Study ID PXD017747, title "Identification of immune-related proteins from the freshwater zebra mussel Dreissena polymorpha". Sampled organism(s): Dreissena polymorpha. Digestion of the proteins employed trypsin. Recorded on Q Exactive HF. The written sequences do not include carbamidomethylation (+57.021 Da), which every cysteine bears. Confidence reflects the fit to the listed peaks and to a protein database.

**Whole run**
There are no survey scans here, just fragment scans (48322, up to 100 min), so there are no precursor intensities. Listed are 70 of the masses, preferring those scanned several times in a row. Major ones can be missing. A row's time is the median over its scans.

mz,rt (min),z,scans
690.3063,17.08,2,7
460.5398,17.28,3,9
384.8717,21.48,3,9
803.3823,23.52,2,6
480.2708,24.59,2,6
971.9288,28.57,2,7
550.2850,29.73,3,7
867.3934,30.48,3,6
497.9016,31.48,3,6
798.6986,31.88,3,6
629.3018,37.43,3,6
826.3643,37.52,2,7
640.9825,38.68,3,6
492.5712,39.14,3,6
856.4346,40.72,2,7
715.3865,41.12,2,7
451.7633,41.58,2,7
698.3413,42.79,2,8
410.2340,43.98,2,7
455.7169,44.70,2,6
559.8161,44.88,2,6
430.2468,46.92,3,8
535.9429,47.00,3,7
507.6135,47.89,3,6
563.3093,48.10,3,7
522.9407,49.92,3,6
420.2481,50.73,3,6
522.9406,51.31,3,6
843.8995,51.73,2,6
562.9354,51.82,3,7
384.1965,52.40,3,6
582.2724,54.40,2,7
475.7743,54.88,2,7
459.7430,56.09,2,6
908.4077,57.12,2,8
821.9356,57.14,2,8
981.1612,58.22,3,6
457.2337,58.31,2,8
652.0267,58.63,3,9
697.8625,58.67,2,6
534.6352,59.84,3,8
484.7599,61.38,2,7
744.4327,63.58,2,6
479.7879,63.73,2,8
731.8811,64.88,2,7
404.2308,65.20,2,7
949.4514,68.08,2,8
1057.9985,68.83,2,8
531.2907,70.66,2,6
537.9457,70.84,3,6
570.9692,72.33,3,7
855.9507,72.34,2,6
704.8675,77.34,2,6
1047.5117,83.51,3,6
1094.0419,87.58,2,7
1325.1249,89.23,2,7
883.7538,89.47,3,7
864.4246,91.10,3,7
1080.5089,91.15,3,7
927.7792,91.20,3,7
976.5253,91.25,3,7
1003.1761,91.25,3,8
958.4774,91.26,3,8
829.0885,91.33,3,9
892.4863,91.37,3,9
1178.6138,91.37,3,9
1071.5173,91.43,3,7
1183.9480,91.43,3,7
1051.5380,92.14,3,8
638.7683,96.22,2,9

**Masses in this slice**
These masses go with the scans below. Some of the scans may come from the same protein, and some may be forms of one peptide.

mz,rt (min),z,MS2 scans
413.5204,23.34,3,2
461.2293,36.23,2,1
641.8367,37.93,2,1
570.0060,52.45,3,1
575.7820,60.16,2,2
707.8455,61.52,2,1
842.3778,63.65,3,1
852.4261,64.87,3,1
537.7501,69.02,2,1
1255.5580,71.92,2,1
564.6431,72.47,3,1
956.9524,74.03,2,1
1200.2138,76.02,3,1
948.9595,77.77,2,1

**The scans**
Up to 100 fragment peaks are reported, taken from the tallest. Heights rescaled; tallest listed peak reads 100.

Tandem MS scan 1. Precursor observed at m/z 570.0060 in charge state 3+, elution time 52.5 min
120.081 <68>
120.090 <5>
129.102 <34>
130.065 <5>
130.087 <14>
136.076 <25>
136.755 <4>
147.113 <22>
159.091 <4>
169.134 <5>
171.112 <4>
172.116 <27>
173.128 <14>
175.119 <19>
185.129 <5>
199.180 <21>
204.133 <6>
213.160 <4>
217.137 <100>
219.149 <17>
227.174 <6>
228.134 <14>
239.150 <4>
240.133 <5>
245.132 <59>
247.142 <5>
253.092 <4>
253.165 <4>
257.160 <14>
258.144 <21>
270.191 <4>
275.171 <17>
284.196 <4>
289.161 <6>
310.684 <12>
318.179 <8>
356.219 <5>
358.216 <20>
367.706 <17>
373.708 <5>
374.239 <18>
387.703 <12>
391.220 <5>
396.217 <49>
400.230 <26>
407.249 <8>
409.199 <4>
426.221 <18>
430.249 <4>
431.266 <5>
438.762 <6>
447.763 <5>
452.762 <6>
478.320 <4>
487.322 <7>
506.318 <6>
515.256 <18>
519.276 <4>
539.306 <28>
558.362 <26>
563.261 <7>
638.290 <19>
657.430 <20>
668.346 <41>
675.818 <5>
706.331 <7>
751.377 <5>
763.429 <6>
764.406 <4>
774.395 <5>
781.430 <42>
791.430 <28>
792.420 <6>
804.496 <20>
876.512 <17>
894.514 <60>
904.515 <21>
What it could be:
#1 IRHVNNGLFVALVQK (prob. 0.99)
Source protein: PDZ domain-containing protein (DPMN_083918, A0A9D3Y9V6)
Assignments: 120.081 imm F, 129.102 y1-H2O, 130.087 y1-NH3, 147.113 y1, 253.165 b2-NH3, 257.160 y2-H2O, 258.144 y2-NH3, 270.191 b2, 275.171 y2, 284.196 internal VAL, 310.684 b5²⁺, 318.179 internal GLF, 367.706 b6²⁺, 374.239 y3, 387.703 b7-NH3²⁺, 396.217 b7²⁺, 407.249 b3, 431.266 internal LFVA, 452.762 b8²⁺, 487.322 y4, 506.318 b4, 558.362 y5, 657.430 y6, 763.429 a7, 774.395 b7-NH3, 791.430 b7, 804.496 y7, 876.512 a8, 904.515 b8
Probably co-isolated: MILLEIHNR, charge 2, m/z 569.82; its peaks: 175.119 y1, 245.132 b2, 289.161 y2, 358.216 b3, 426.221 y3, 539.306 y4, 668.346 y5, 781.430 y6, 894.514 y7

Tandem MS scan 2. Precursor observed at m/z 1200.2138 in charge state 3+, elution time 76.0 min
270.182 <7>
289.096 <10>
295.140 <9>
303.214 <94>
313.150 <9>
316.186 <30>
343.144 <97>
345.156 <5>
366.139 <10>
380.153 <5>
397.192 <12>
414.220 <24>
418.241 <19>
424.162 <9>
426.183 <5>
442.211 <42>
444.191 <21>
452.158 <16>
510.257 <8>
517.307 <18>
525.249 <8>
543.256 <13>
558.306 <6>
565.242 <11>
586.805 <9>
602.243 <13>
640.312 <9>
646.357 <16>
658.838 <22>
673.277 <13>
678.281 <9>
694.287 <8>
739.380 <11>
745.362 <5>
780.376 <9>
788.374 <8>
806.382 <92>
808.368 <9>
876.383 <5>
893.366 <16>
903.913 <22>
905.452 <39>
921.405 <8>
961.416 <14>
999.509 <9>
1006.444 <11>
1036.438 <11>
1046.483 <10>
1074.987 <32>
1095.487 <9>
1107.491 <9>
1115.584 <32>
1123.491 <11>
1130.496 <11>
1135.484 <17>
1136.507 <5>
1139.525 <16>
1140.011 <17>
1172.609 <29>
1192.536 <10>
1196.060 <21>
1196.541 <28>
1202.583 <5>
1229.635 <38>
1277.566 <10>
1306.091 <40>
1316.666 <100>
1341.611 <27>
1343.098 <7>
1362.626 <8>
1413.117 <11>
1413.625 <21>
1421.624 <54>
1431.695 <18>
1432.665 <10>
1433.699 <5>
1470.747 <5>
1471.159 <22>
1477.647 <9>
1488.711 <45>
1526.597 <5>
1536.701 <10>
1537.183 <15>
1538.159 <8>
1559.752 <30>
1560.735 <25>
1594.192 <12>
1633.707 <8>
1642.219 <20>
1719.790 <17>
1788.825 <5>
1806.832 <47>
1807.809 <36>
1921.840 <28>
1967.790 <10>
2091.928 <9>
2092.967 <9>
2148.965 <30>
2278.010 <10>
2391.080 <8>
What it could be:
#1 TLTPNMVCAGYLEGGIDSCAGDSGGPLVCEVDRK (prob. 0.99)
Source protein: Peptidase S1 domain-containing protein (DPMN_026703, A0A9D4RDS5)
Assignments: 289.096 internal CAG, 295.140 internal TPN-H2O, 303.214 y2, 313.150 internal TPN, 316.186 b3, 343.144 internal PNM, 345.156 internal NMV, 418.241 y3, 442.211 internal PNMV, 444.191 internal TPNM, 452.158 internal CAGY, 510.257 b5-NH3, 517.307 y4, 558.306 y9²⁺, 586.805 y10²⁺, 602.243 internal PNMVC, 640.312 b6-H2O, 646.357 y5, 658.838 y12²⁺, 673.277 internal PNMVCA, 739.380 b7-H2O, 780.376 y15²⁺, 788.374 y6-H2O, 806.382 y6, 903.913 y17²⁺, 905.452 y7, 961.416 y18²⁺, 1046.483 y20²⁺, 1074.987 y21²⁺, 1115.584 y9, 1130.496 y22-H2O²⁺, 1139.525 y22²⁺, 1172.609 y10, 1196.060 y23²⁺, 1229.635 y11, 1277.566 y24²⁺, 1306.091 y25²⁺, 1316.666 y12, 1341.611 y26²⁺, 1413.117 y27-NH3²⁺, 1413.625 y27-NH3²⁺ isotope, 1421.624 y27²⁺, 1431.695 y13, 1432.665 b13-H2O, 1471.159 y28²⁺, 1488.711 y14, 1536.701 y29²⁺, 1559.752 y15, 1633.707 y31-NH3²⁺, 1642.219 y31²⁺, 1719.790 y16, 1788.825 y17-H2O, 1806.832 y17, 1921.840 y18, 2091.928 y20, 2148.965 y21, 2278.010 y22, 2391.080 y23

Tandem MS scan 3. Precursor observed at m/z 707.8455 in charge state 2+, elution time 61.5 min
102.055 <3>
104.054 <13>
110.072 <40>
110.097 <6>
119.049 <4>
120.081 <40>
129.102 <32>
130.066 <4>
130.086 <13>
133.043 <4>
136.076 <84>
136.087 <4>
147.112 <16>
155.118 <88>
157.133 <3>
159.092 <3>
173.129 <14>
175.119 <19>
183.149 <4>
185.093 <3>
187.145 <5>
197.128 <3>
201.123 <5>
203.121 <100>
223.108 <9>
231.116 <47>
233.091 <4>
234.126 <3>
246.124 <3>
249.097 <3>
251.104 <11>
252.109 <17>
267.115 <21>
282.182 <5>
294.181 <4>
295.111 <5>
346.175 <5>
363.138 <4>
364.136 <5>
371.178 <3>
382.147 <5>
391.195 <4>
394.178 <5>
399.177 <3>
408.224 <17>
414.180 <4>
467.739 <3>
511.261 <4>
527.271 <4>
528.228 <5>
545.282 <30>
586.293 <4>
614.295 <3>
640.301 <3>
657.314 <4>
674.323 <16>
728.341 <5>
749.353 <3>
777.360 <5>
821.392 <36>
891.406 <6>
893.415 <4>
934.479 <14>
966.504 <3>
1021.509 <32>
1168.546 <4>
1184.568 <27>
What it could be:
#1 VMYSLFEHNFK (prob. 0.99)
Source protein: glycine--tRNA ligase (DPMN_058679, A0A9D4C2M6)
Assignments: 102.055 imm E, 104.054 imm M, 110.072 imm H, 120.081 imm F, 129.102 y1-H2O, 130.086 y1-NH3, 136.076 imm Y, 147.112 y1, 173.129 internal SL-CO, 201.123 internal SL, 203.121 a2, 223.108 internal YS-CO, 231.116 b2, 233.091 internal YS-H2O, 251.104 internal YS, 252.109 internal HN, 267.115 internal MY-CO, 294.181 y2, 295.111 internal MY, 391.195 y3-NH3, 394.178 b3, 399.177 internal HNF, 408.224 y3, 414.180 internal FEH, 467.739 y7²⁺, 511.261 y8²⁺, 527.271 y4-H2O, 545.282 y4, 674.323 y5, 821.392 y6, 934.479 y7, 1021.509 y8, 1184.568 y9

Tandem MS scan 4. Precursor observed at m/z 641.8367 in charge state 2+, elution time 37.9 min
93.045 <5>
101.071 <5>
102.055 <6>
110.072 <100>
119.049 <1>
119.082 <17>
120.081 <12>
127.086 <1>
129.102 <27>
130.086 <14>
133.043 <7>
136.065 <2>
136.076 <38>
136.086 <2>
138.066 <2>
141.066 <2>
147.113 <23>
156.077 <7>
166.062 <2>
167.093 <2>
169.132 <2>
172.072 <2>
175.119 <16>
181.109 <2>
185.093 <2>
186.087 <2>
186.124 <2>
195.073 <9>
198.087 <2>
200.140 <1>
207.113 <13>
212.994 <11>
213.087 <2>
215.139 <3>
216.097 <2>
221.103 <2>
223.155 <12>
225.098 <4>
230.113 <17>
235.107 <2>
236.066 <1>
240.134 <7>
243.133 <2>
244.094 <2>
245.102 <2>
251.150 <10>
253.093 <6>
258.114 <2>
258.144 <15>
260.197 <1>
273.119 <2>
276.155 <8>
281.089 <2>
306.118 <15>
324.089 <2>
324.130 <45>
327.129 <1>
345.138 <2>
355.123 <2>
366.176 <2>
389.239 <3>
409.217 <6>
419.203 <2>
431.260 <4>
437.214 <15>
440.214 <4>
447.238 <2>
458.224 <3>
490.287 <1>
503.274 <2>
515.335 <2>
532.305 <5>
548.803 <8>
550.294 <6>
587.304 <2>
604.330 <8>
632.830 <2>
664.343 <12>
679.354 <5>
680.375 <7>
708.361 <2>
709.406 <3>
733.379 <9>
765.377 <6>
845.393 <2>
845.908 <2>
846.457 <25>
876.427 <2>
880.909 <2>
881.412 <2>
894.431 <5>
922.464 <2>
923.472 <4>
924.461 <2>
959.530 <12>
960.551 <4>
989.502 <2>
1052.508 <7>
What it could be:
#1 ADHLIENTLEK (prob. 0.99)
Source protein: glycine--tRNA ligase (DPMN_058679, A0A9D4C2M6)
Assignments: 102.055 imm E, 110.072 imm H, 129.102 y1-H2O, 130.086 y1-NH3, 147.113 y1, 198.087 internal NT-H2O, 215.139 internal TL, 216.097 internal NT, 223.155 internal HL-CO, 225.098 internal DH-CO, 243.133 internal IE, 244.094 internal EN, 251.150 internal HL, 253.093 internal DH, 258.144 y2-H2O, 276.155 y2, 306.118 b3-H2O, 324.130 b3, 327.129 internal ENT-H2O, 345.138 internal ENT, 366.176 internal DHL, 389.239 y3, 409.217 a4, 419.203 b4-H2O, 437.214 b4, 458.224 internal IENT, 490.287 y4, 548.803 y9²⁺, 550.294 b5, 587.304 y5-NH3, 604.330 y5, 632.830 precursor-H2O²⁺, 733.379 y6, 846.457 y7, 876.427 b8-H2O, 894.431 b8, 989.502 b9-H2O

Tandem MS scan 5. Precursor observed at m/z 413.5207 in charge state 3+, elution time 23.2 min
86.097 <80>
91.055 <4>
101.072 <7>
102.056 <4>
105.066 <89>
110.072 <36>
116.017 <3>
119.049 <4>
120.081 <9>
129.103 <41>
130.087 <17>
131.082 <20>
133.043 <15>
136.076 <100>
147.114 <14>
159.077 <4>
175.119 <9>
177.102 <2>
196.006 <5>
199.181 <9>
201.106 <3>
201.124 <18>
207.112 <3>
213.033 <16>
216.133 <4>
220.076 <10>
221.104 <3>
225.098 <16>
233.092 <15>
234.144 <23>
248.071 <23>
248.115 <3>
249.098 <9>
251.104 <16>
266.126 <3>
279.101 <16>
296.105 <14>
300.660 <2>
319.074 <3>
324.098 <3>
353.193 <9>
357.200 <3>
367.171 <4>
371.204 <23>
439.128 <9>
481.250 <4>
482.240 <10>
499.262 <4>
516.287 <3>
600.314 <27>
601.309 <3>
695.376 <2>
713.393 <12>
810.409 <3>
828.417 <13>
What it could be:
#1 SCYDLTQHSK (prob. 0.99)
Source protein: glycine--tRNA ligase (DPMN_058679, A0A9D4C2M6)
Assignments: 86.097 imm L/I, 101.072 imm Q, 110.072 imm H, 129.103 y1-H2O, 130.087 y1-NH3, 133.043 imm C(cam), 136.076 imm Y, 147.114 y1, 177.102 y3-H2O²⁺, 216.133 y2-H2O, 220.076 a2, 225.098 internal HS, 234.144 y2, 248.071 b2, 266.126 internal QH, 300.660 y5²⁺, 353.193 y3-H2O, 357.200 y6²⁺, 367.171 internal TQH, 371.204 y3, 439.128 internal CYD, 481.250 y4-H2O, 482.240 y4-NH3, 499.262 y4, 600.314 y5, 695.376 y6-H2O, 713.393 y6, 810.409 y7-H2O, 828.417 y7

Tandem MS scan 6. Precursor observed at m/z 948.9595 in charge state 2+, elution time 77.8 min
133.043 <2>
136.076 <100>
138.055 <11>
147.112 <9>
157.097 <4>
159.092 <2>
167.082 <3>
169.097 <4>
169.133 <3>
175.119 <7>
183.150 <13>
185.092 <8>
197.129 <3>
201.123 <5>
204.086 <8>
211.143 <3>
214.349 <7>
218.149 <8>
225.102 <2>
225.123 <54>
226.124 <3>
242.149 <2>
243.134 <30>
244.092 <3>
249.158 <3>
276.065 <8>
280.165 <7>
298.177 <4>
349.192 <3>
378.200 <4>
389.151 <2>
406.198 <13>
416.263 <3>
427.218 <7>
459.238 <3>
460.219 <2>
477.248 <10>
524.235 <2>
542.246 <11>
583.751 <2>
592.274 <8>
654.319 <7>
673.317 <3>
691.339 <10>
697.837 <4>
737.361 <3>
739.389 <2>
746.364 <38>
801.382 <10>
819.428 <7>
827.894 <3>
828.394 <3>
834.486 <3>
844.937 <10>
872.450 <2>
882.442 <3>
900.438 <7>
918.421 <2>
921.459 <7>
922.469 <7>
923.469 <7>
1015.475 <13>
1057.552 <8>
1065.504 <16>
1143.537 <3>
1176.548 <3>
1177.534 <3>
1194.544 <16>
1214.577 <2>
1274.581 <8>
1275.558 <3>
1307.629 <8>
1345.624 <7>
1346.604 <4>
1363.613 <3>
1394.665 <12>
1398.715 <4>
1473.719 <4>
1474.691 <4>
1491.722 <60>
What it could be:
#1 (+42.01)-SLYPSLEDMKVDQMAK (prob. 0.99)
Source protein: PDZ domain-containing protein (DPMN_083918, A0A9D3Y9V6)
Assignments: 136.076 imm Y, 147.112 y1, 157.097 internal PS-CO, 167.082 internal PS-H2O, 185.092 internal PS, 201.123 y2-NH3, 218.149 y2, 225.123 b2-H2O, 243.134 b2, 244.092 internal DQ, 280.165 internal PSL-H2O, 298.177 internal PSL, 349.192 y3, 378.200 a3, 406.198 b3, 427.218 internal PSLE, 459.238 y4-H2O, 460.219 y4-NH3, 477.248 y4, 542.246 internal PSLED, 592.274 y5, 654.319 y11²⁺, 691.339 y6, 697.837 y12²⁺, 737.361 y13-H2O²⁺, 746.364 y13²⁺, 819.428 y7, 827.894 y14²⁺, 828.394 y14²⁺ isotope, 1065.504 y9, 1176.548 y10-H2O, 1177.534 y10-NH3, 1194.544 y10, 1307.629 y11, 1394.665 y12, 1473.719 y13-H2O, 1474.691 y13-NH3, 1491.722 y13

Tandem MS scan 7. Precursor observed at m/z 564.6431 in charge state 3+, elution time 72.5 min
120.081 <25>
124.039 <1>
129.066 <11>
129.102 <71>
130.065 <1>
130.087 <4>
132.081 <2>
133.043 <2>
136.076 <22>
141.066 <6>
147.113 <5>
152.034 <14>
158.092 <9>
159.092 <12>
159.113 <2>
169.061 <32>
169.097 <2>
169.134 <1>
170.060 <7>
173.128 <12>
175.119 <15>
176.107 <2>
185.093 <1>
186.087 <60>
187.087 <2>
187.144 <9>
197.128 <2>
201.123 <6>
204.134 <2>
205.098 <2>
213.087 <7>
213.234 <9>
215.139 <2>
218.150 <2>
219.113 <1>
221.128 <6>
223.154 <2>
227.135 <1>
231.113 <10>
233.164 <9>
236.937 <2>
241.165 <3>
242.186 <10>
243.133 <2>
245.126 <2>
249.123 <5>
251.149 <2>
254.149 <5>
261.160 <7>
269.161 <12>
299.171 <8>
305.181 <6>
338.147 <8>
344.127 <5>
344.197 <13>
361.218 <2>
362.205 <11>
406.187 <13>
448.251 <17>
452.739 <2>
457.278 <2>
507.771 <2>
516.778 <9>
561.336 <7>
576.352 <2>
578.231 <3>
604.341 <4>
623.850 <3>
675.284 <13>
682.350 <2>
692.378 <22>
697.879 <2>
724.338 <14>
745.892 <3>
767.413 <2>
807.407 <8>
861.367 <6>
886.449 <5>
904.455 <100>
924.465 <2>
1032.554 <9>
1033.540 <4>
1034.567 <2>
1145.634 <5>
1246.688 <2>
What it could be:
#1 GQLFTLKPDMLSVSR (prob. 0.99)
Source protein: glycine--tRNA ligase (DPMN_058679, A0A9D4C2M6)
Assignments: 120.081 imm F, 158.092 a2, 169.061 b2-NH3, 173.128 internal LS-CO, 175.119 y1, 185.093 internal PD-CO, 186.087 b2, 187.144 internal TL-CO, 197.128 internal TL-H2O, 201.123 internal LS, 213.087 internal PD, 215.139 internal TL, 221.128 internal FT-CO, 231.113 internal FT-H2O, 233.164 internal LF-CO, 242.186 internal LK, 245.126 y2-NH3, 249.123 internal FT, 261.160 internal LF, 299.171 b3, 344.127 internal PDM, 344.197 y3-NH3, 361.218 y3, 362.205 internal LFT, 448.251 y4, 452.739 y8²⁺, 507.771 y9-H2O²⁺, 516.778 y9²⁺, 561.336 y5, 623.850 y11²⁺, 692.378 y6, 807.407 y7, 886.449 y8-H2O, 904.455 y8, 1032.554 y9, 1145.634 y10, 1246.688 y11

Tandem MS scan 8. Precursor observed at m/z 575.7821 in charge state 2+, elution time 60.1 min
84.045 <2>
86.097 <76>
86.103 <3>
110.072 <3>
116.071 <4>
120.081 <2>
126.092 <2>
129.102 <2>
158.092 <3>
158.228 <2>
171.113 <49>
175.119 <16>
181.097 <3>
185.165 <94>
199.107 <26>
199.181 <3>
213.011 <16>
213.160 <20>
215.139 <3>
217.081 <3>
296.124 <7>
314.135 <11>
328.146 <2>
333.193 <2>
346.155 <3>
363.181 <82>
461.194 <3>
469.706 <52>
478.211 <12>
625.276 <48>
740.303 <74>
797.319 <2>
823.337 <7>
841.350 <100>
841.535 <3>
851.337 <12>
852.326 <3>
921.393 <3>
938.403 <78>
What it could be:
#1 LVPTDFDGMR (prob. 0.75)
#2 another sequence or form (prob. 0.25)
Assignments: 86.097 imm L/I, 120.081 imm F, 158.092 y1-NH3, 171.113 internal PT-CO, 175.119 y1, 181.097 internal PT-H2O, 185.165 a2, 199.107 internal PT, 213.160 b2, 217.081 internal TD, 296.124 internal PTD-H2O, 314.135 internal PTD, 346.155 y3-NH3, 363.181 y3, 461.194 y8-NH3²⁺, 469.706 y8²⁺, 478.211 y4, 625.276 y5, 740.303 y6, 823.337 y7-H2O, 841.350 y7, 938.403 y8

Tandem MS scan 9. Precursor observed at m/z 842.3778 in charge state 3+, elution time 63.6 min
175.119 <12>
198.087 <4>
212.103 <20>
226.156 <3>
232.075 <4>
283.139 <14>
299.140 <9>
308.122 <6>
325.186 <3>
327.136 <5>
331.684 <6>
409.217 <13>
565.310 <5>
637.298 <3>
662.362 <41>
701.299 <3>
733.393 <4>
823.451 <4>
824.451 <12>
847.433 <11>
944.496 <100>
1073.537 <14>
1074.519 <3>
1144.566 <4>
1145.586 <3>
What it could be:
#1 YYVM(+15.99)GATSFGAGCAEPNAPGVYAR (prob. 0.90)
Source protein: Peptidase S1 domain-containing protein (DPMN_026703, A0A9D4RDS5)
Assignments: 175.119 y1, 212.103 internal PN, 232.075 internal CA, 283.139 internal PNA, 299.140 a2, 325.186 internal APGV, 327.136 b2, 331.684 y6²⁺, 409.217 y3, 565.310 y5, 637.298 b6-CH4SO, 662.362 y6, 701.299 b6, 733.393 y7, 847.433 y8, 944.496 y9, 1073.537 y10, 1144.566 y11

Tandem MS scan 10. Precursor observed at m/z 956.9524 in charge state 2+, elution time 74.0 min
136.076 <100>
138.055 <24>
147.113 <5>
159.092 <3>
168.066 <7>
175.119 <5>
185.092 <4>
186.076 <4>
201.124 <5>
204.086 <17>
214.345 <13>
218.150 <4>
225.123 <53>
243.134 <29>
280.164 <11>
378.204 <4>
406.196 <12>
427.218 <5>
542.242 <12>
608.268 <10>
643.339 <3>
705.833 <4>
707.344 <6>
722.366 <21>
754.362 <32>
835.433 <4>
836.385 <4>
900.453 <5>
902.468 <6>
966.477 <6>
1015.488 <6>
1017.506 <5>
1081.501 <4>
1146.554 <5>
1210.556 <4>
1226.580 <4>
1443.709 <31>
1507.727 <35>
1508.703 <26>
Compared with scan 6, the neutral mass is about 15.99 Da heavier. The peaks in common include that scan's b2, b3, y1 and y2. Moved by the same mass, divided by the ion's charge: scan 6's y5 to 608.268, y7 to 835.433, y9 to 1081.501, y10 to 1210.556, y12²⁺ to 705.833.
What it could be:
#1 (+42.01)-SLYPSLEDMKVDQM(+15.99)AK (prob. 0.99)
Source protein: PDZ domain-containing protein (DPMN_083918, A0A9D3Y9V6)
Assignments: 136.076 imm Y, 147.113 y1, 185.092 internal PS, 201.124 y2-NH3, 218.150 y2, 225.123 b2-H2O, 243.134 b2, 378.204 a3, 406.196 b3, 427.218 internal PSLE, 542.242 internal PSLED, 608.268 y5, 643.339 y6-CH4SO, 705.833 y12²⁺, 707.344 y6, 722.366 y13-CH4SO²⁺, 754.362 y13²⁺, 835.433 y7, 966.477 y8, 1017.506 y9-CH4SO, 1081.501 y9, 1210.556 y10, 1443.709 y13-CH4SO, 1507.727 y13

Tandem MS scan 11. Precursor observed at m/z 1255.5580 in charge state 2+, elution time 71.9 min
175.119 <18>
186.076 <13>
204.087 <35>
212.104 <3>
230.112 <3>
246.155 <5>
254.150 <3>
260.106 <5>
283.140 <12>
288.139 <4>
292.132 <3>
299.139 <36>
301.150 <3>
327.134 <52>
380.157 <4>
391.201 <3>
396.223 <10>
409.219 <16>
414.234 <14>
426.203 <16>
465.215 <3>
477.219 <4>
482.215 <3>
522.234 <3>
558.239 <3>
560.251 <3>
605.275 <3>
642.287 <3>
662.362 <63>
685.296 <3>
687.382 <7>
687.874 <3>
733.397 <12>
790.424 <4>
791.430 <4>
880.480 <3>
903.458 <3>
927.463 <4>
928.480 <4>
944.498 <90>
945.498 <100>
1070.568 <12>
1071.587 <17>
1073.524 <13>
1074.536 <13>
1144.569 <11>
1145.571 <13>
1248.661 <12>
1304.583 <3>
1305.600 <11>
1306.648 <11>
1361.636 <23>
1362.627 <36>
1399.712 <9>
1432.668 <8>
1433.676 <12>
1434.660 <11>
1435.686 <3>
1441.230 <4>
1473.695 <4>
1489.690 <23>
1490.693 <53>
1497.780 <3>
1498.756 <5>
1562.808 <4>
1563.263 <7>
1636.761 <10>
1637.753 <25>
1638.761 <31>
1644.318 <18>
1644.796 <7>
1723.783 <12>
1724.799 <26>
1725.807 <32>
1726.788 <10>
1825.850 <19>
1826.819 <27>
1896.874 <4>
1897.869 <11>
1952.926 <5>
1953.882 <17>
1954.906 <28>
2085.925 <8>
Against scan 9, this peptide measures about 15.01 Da lighter. Shared peaks include that scan's b2, y1, y3, y6 and y7.
What it could be:
#1 YYVMGATSFGAGCAEPN(+0.98)APGVYAR (prob. 0.90)
Source protein: Peptidase S1 domain-containing protein (DPMN_026703, A0A9D4RDS5)
Assignments: 175.119 y1, 246.155 y2, 254.150 internal PGV, 288.139 internal VMG, 292.132 internal SFG, 299.139 a2, 327.134 b2, 391.201 internal GVYA, 409.219 y3, 426.203 b3, 662.362 y6, 685.296 b6, 733.397 y7, 945.498 y9, 1074.536 y10, 1145.571 y11, 1305.600 y12, 1362.627 y13, 1433.676 y14, 1490.693 y15, 1637.753 y16, 1638.761 y16 isotope, 1724.799 y17, 1725.807 y17 isotope, 1825.850 y18, 1896.874 y19, 1953.882 y20

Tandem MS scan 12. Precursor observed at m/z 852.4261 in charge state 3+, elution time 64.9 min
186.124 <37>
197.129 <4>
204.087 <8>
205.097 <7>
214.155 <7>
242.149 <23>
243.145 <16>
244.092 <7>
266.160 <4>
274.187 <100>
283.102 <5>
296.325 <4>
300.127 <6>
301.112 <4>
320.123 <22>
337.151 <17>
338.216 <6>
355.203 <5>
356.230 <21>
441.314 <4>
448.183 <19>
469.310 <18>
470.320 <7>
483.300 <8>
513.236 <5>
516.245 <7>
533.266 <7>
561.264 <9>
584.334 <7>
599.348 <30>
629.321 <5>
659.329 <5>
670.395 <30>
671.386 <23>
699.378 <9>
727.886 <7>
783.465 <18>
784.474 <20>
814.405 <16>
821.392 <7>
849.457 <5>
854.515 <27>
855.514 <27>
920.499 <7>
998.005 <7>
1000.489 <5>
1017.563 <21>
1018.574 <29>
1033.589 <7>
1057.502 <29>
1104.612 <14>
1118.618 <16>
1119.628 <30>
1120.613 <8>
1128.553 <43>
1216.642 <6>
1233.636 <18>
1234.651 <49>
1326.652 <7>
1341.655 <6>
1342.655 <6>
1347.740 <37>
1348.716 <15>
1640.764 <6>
What it could be:
#1 FGDQILQINGQNVAGWDTDKAHK (prob. 0.99)
Source protein: PDZ domain-containing protein (DPMN_083918, A0A9D3Y9V6)
Assignments: 205.097 b2, 266.160 y2-H2O, 320.123 b3, 355.203 y3, 448.183 b4, 483.300 y4, 561.264 b5, 699.378 y6, 814.405 y7, 998.005 y18²⁺, 1000.489 y8, 1057.502 y9, 1128.553 y10, 1341.655 y12, 1342.655 y12 isotope, 1640.764 y15
Probably co-isolated: LGGKLDTYAIAPIDVR, charge 2, m/z 851.48; its peaks: 274.187 y2, 356.230 b4, 469.310 b5, 599.348 y5, 1118.618 y10

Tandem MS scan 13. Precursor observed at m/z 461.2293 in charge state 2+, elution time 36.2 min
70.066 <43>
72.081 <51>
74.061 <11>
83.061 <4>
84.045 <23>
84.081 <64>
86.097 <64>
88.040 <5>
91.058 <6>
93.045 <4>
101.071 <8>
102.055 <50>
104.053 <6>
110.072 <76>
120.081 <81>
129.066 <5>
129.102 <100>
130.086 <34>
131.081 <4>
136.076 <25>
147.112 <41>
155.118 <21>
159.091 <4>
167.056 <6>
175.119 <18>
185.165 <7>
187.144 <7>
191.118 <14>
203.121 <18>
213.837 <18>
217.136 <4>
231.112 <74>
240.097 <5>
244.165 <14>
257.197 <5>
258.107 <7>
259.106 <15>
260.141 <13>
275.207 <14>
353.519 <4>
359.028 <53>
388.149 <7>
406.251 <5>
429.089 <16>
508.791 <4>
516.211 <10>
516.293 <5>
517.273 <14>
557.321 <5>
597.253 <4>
What it could be:
#1 (-17.03)-QFEQMKK (prob. 0.98)
Source protein: VWFA domain-containing protein (DPMN_154695, A0A9D4J5Z2)
Assignments: 84.045 a1, 84.081 imm K-NH3, 101.071 imm Q, 102.055 imm E, 104.053 imm M, 120.081 imm F, 129.102 y1-H2O, 130.086 y1-NH3, 147.112 y1, 231.112 a2, 257.197 y2-H2O, 259.106 b2, 275.207 y2, 388.149 b3, 406.251 y3, 516.211 b4, 516.293 y4-H2O, 517.273 y4-NH3

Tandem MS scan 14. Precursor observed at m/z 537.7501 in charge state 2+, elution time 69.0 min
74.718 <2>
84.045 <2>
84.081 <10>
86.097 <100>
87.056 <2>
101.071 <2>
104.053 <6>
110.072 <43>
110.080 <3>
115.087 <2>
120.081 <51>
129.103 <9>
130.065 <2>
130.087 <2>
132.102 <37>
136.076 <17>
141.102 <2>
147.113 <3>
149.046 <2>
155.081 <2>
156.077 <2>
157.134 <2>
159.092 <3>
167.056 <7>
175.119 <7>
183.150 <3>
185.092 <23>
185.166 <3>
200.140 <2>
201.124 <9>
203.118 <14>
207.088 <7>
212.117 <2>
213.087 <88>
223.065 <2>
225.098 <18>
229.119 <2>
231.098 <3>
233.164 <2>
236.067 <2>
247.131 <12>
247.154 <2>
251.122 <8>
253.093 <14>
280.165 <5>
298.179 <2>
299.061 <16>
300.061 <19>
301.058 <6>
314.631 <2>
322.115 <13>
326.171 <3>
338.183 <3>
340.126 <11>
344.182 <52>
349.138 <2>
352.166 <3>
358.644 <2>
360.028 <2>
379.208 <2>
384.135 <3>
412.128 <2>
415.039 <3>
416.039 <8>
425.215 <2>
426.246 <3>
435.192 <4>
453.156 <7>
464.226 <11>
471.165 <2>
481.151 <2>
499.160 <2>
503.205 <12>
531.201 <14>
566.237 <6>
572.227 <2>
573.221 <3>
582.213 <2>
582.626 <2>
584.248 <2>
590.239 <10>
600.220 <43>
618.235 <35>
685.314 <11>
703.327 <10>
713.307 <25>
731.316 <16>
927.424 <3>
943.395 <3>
What it could be:
#1 FMDHSIPDL (prob. 0.99)
Source protein: PDZ domain-containing protein (DPMN_083918, A0A9D3Y9V6)
Assignments: 86.097 imm L/I, 104.053 imm M, 110.072 imm H, 120.081 imm F, 132.102 y1, 185.092 internal PD-CO, 201.124 internal SI, 207.088 internal HS-H2O, 213.087 internal PD, 225.098 internal HS, 229.119 y2-H2O, 247.131 y2, 251.122 a2, 253.093 internal DH, 322.115 internal DHS-H2O, 326.171 y3-H2O, 338.183 internal HSI, 340.126 internal DHS, 344.182 y3, 384.135 internal MDH, 471.165 internal MDHS, 503.205 a4, 531.201 b4, 590.239 a5, 600.220 b5-H2O, 618.235 b5, 703.327 a6, 713.307 b6-H2O, 731.316 b6, 927.424 y8, 943.395 b8

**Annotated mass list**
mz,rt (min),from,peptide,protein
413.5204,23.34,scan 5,SCYDLTQHSK,glycine--tRNA ligase (A0A9D4C2M6)
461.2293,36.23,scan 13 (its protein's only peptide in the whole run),(-17.03)-QFEQMKK,VWFA domain-containing protein (A0A9D4J5Z2) (rests on one peptide)
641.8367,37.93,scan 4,ADHLIENTLEK,glycine--tRNA ligase (A0A9D4C2M6)
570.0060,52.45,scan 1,IRHVNNGLFVALVQK,PDZ domain-containing protein (A0A9D3Y9V6)
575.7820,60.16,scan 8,LVPTDFDGMR (uncertain),-
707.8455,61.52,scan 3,VMYSLFEHNFK,glycine--tRNA ligase (A0A9D4C2M6)
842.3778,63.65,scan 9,YYVM(+15.99)GATSFGAGCAEPNAPGVYAR,Peptidase S1 domain-containing protein (A0A9D4RDS5)
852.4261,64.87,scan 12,FGDQILQINGQNVAGWDTDKAHK,PDZ domain-containing protein (A0A9D3Y9V6)
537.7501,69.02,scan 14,FMDHSIPDL,PDZ domain-containing protein (A0A9D3Y9V6)
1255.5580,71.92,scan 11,YYVMGATSFGAGCAEPN(+0.98)APGVYAR,Peptidase S1 domain-containing protein (A0A9D4RDS5)
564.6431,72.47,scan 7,GQLFTLKPDMLSVSR,glycine--tRNA ligase (A0A9D4C2M6)
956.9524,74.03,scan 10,(+42.01)-SLYPSLEDMKVDQM(+15.99)AK,PDZ domain-containing protein (A0A9D3Y9V6)
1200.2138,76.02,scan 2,TLTPNMVCAGYLEGGIDSCAGDSGGPLVCEVDRK,Peptidase S1 domain-containing protein (A0A9D4RDS5)
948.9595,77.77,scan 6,(+42.01)-SLYPSLEDMKVDQMAK,PDZ domain-containing protein (A0A9D3Y9V6)

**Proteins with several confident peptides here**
- Scans 1, 6, 10, 12 and 14: 4 peptides of PDZ domain-containing protein (DPMN_083918, A0A9D3Y9V6). These scans cover residues 2-17, 129-143, 154-176 and 290-298 of its 298 residues.
- Scans 2, 9 and 11: 2 peptides of Peptidase S1 domain-containing protein (DPMN_026703, A0A9D4RDS5). These scans cover residues 157-214 of its 230 residues.
- Scans 3, 4, 5 and 7: 4 peptides of glycine--tRNA ligase (DPMN_058679, A0A9D4C2M6). These scans cover residues 24-34, 276-285, 370-384 and 408-418 of its 556 residues.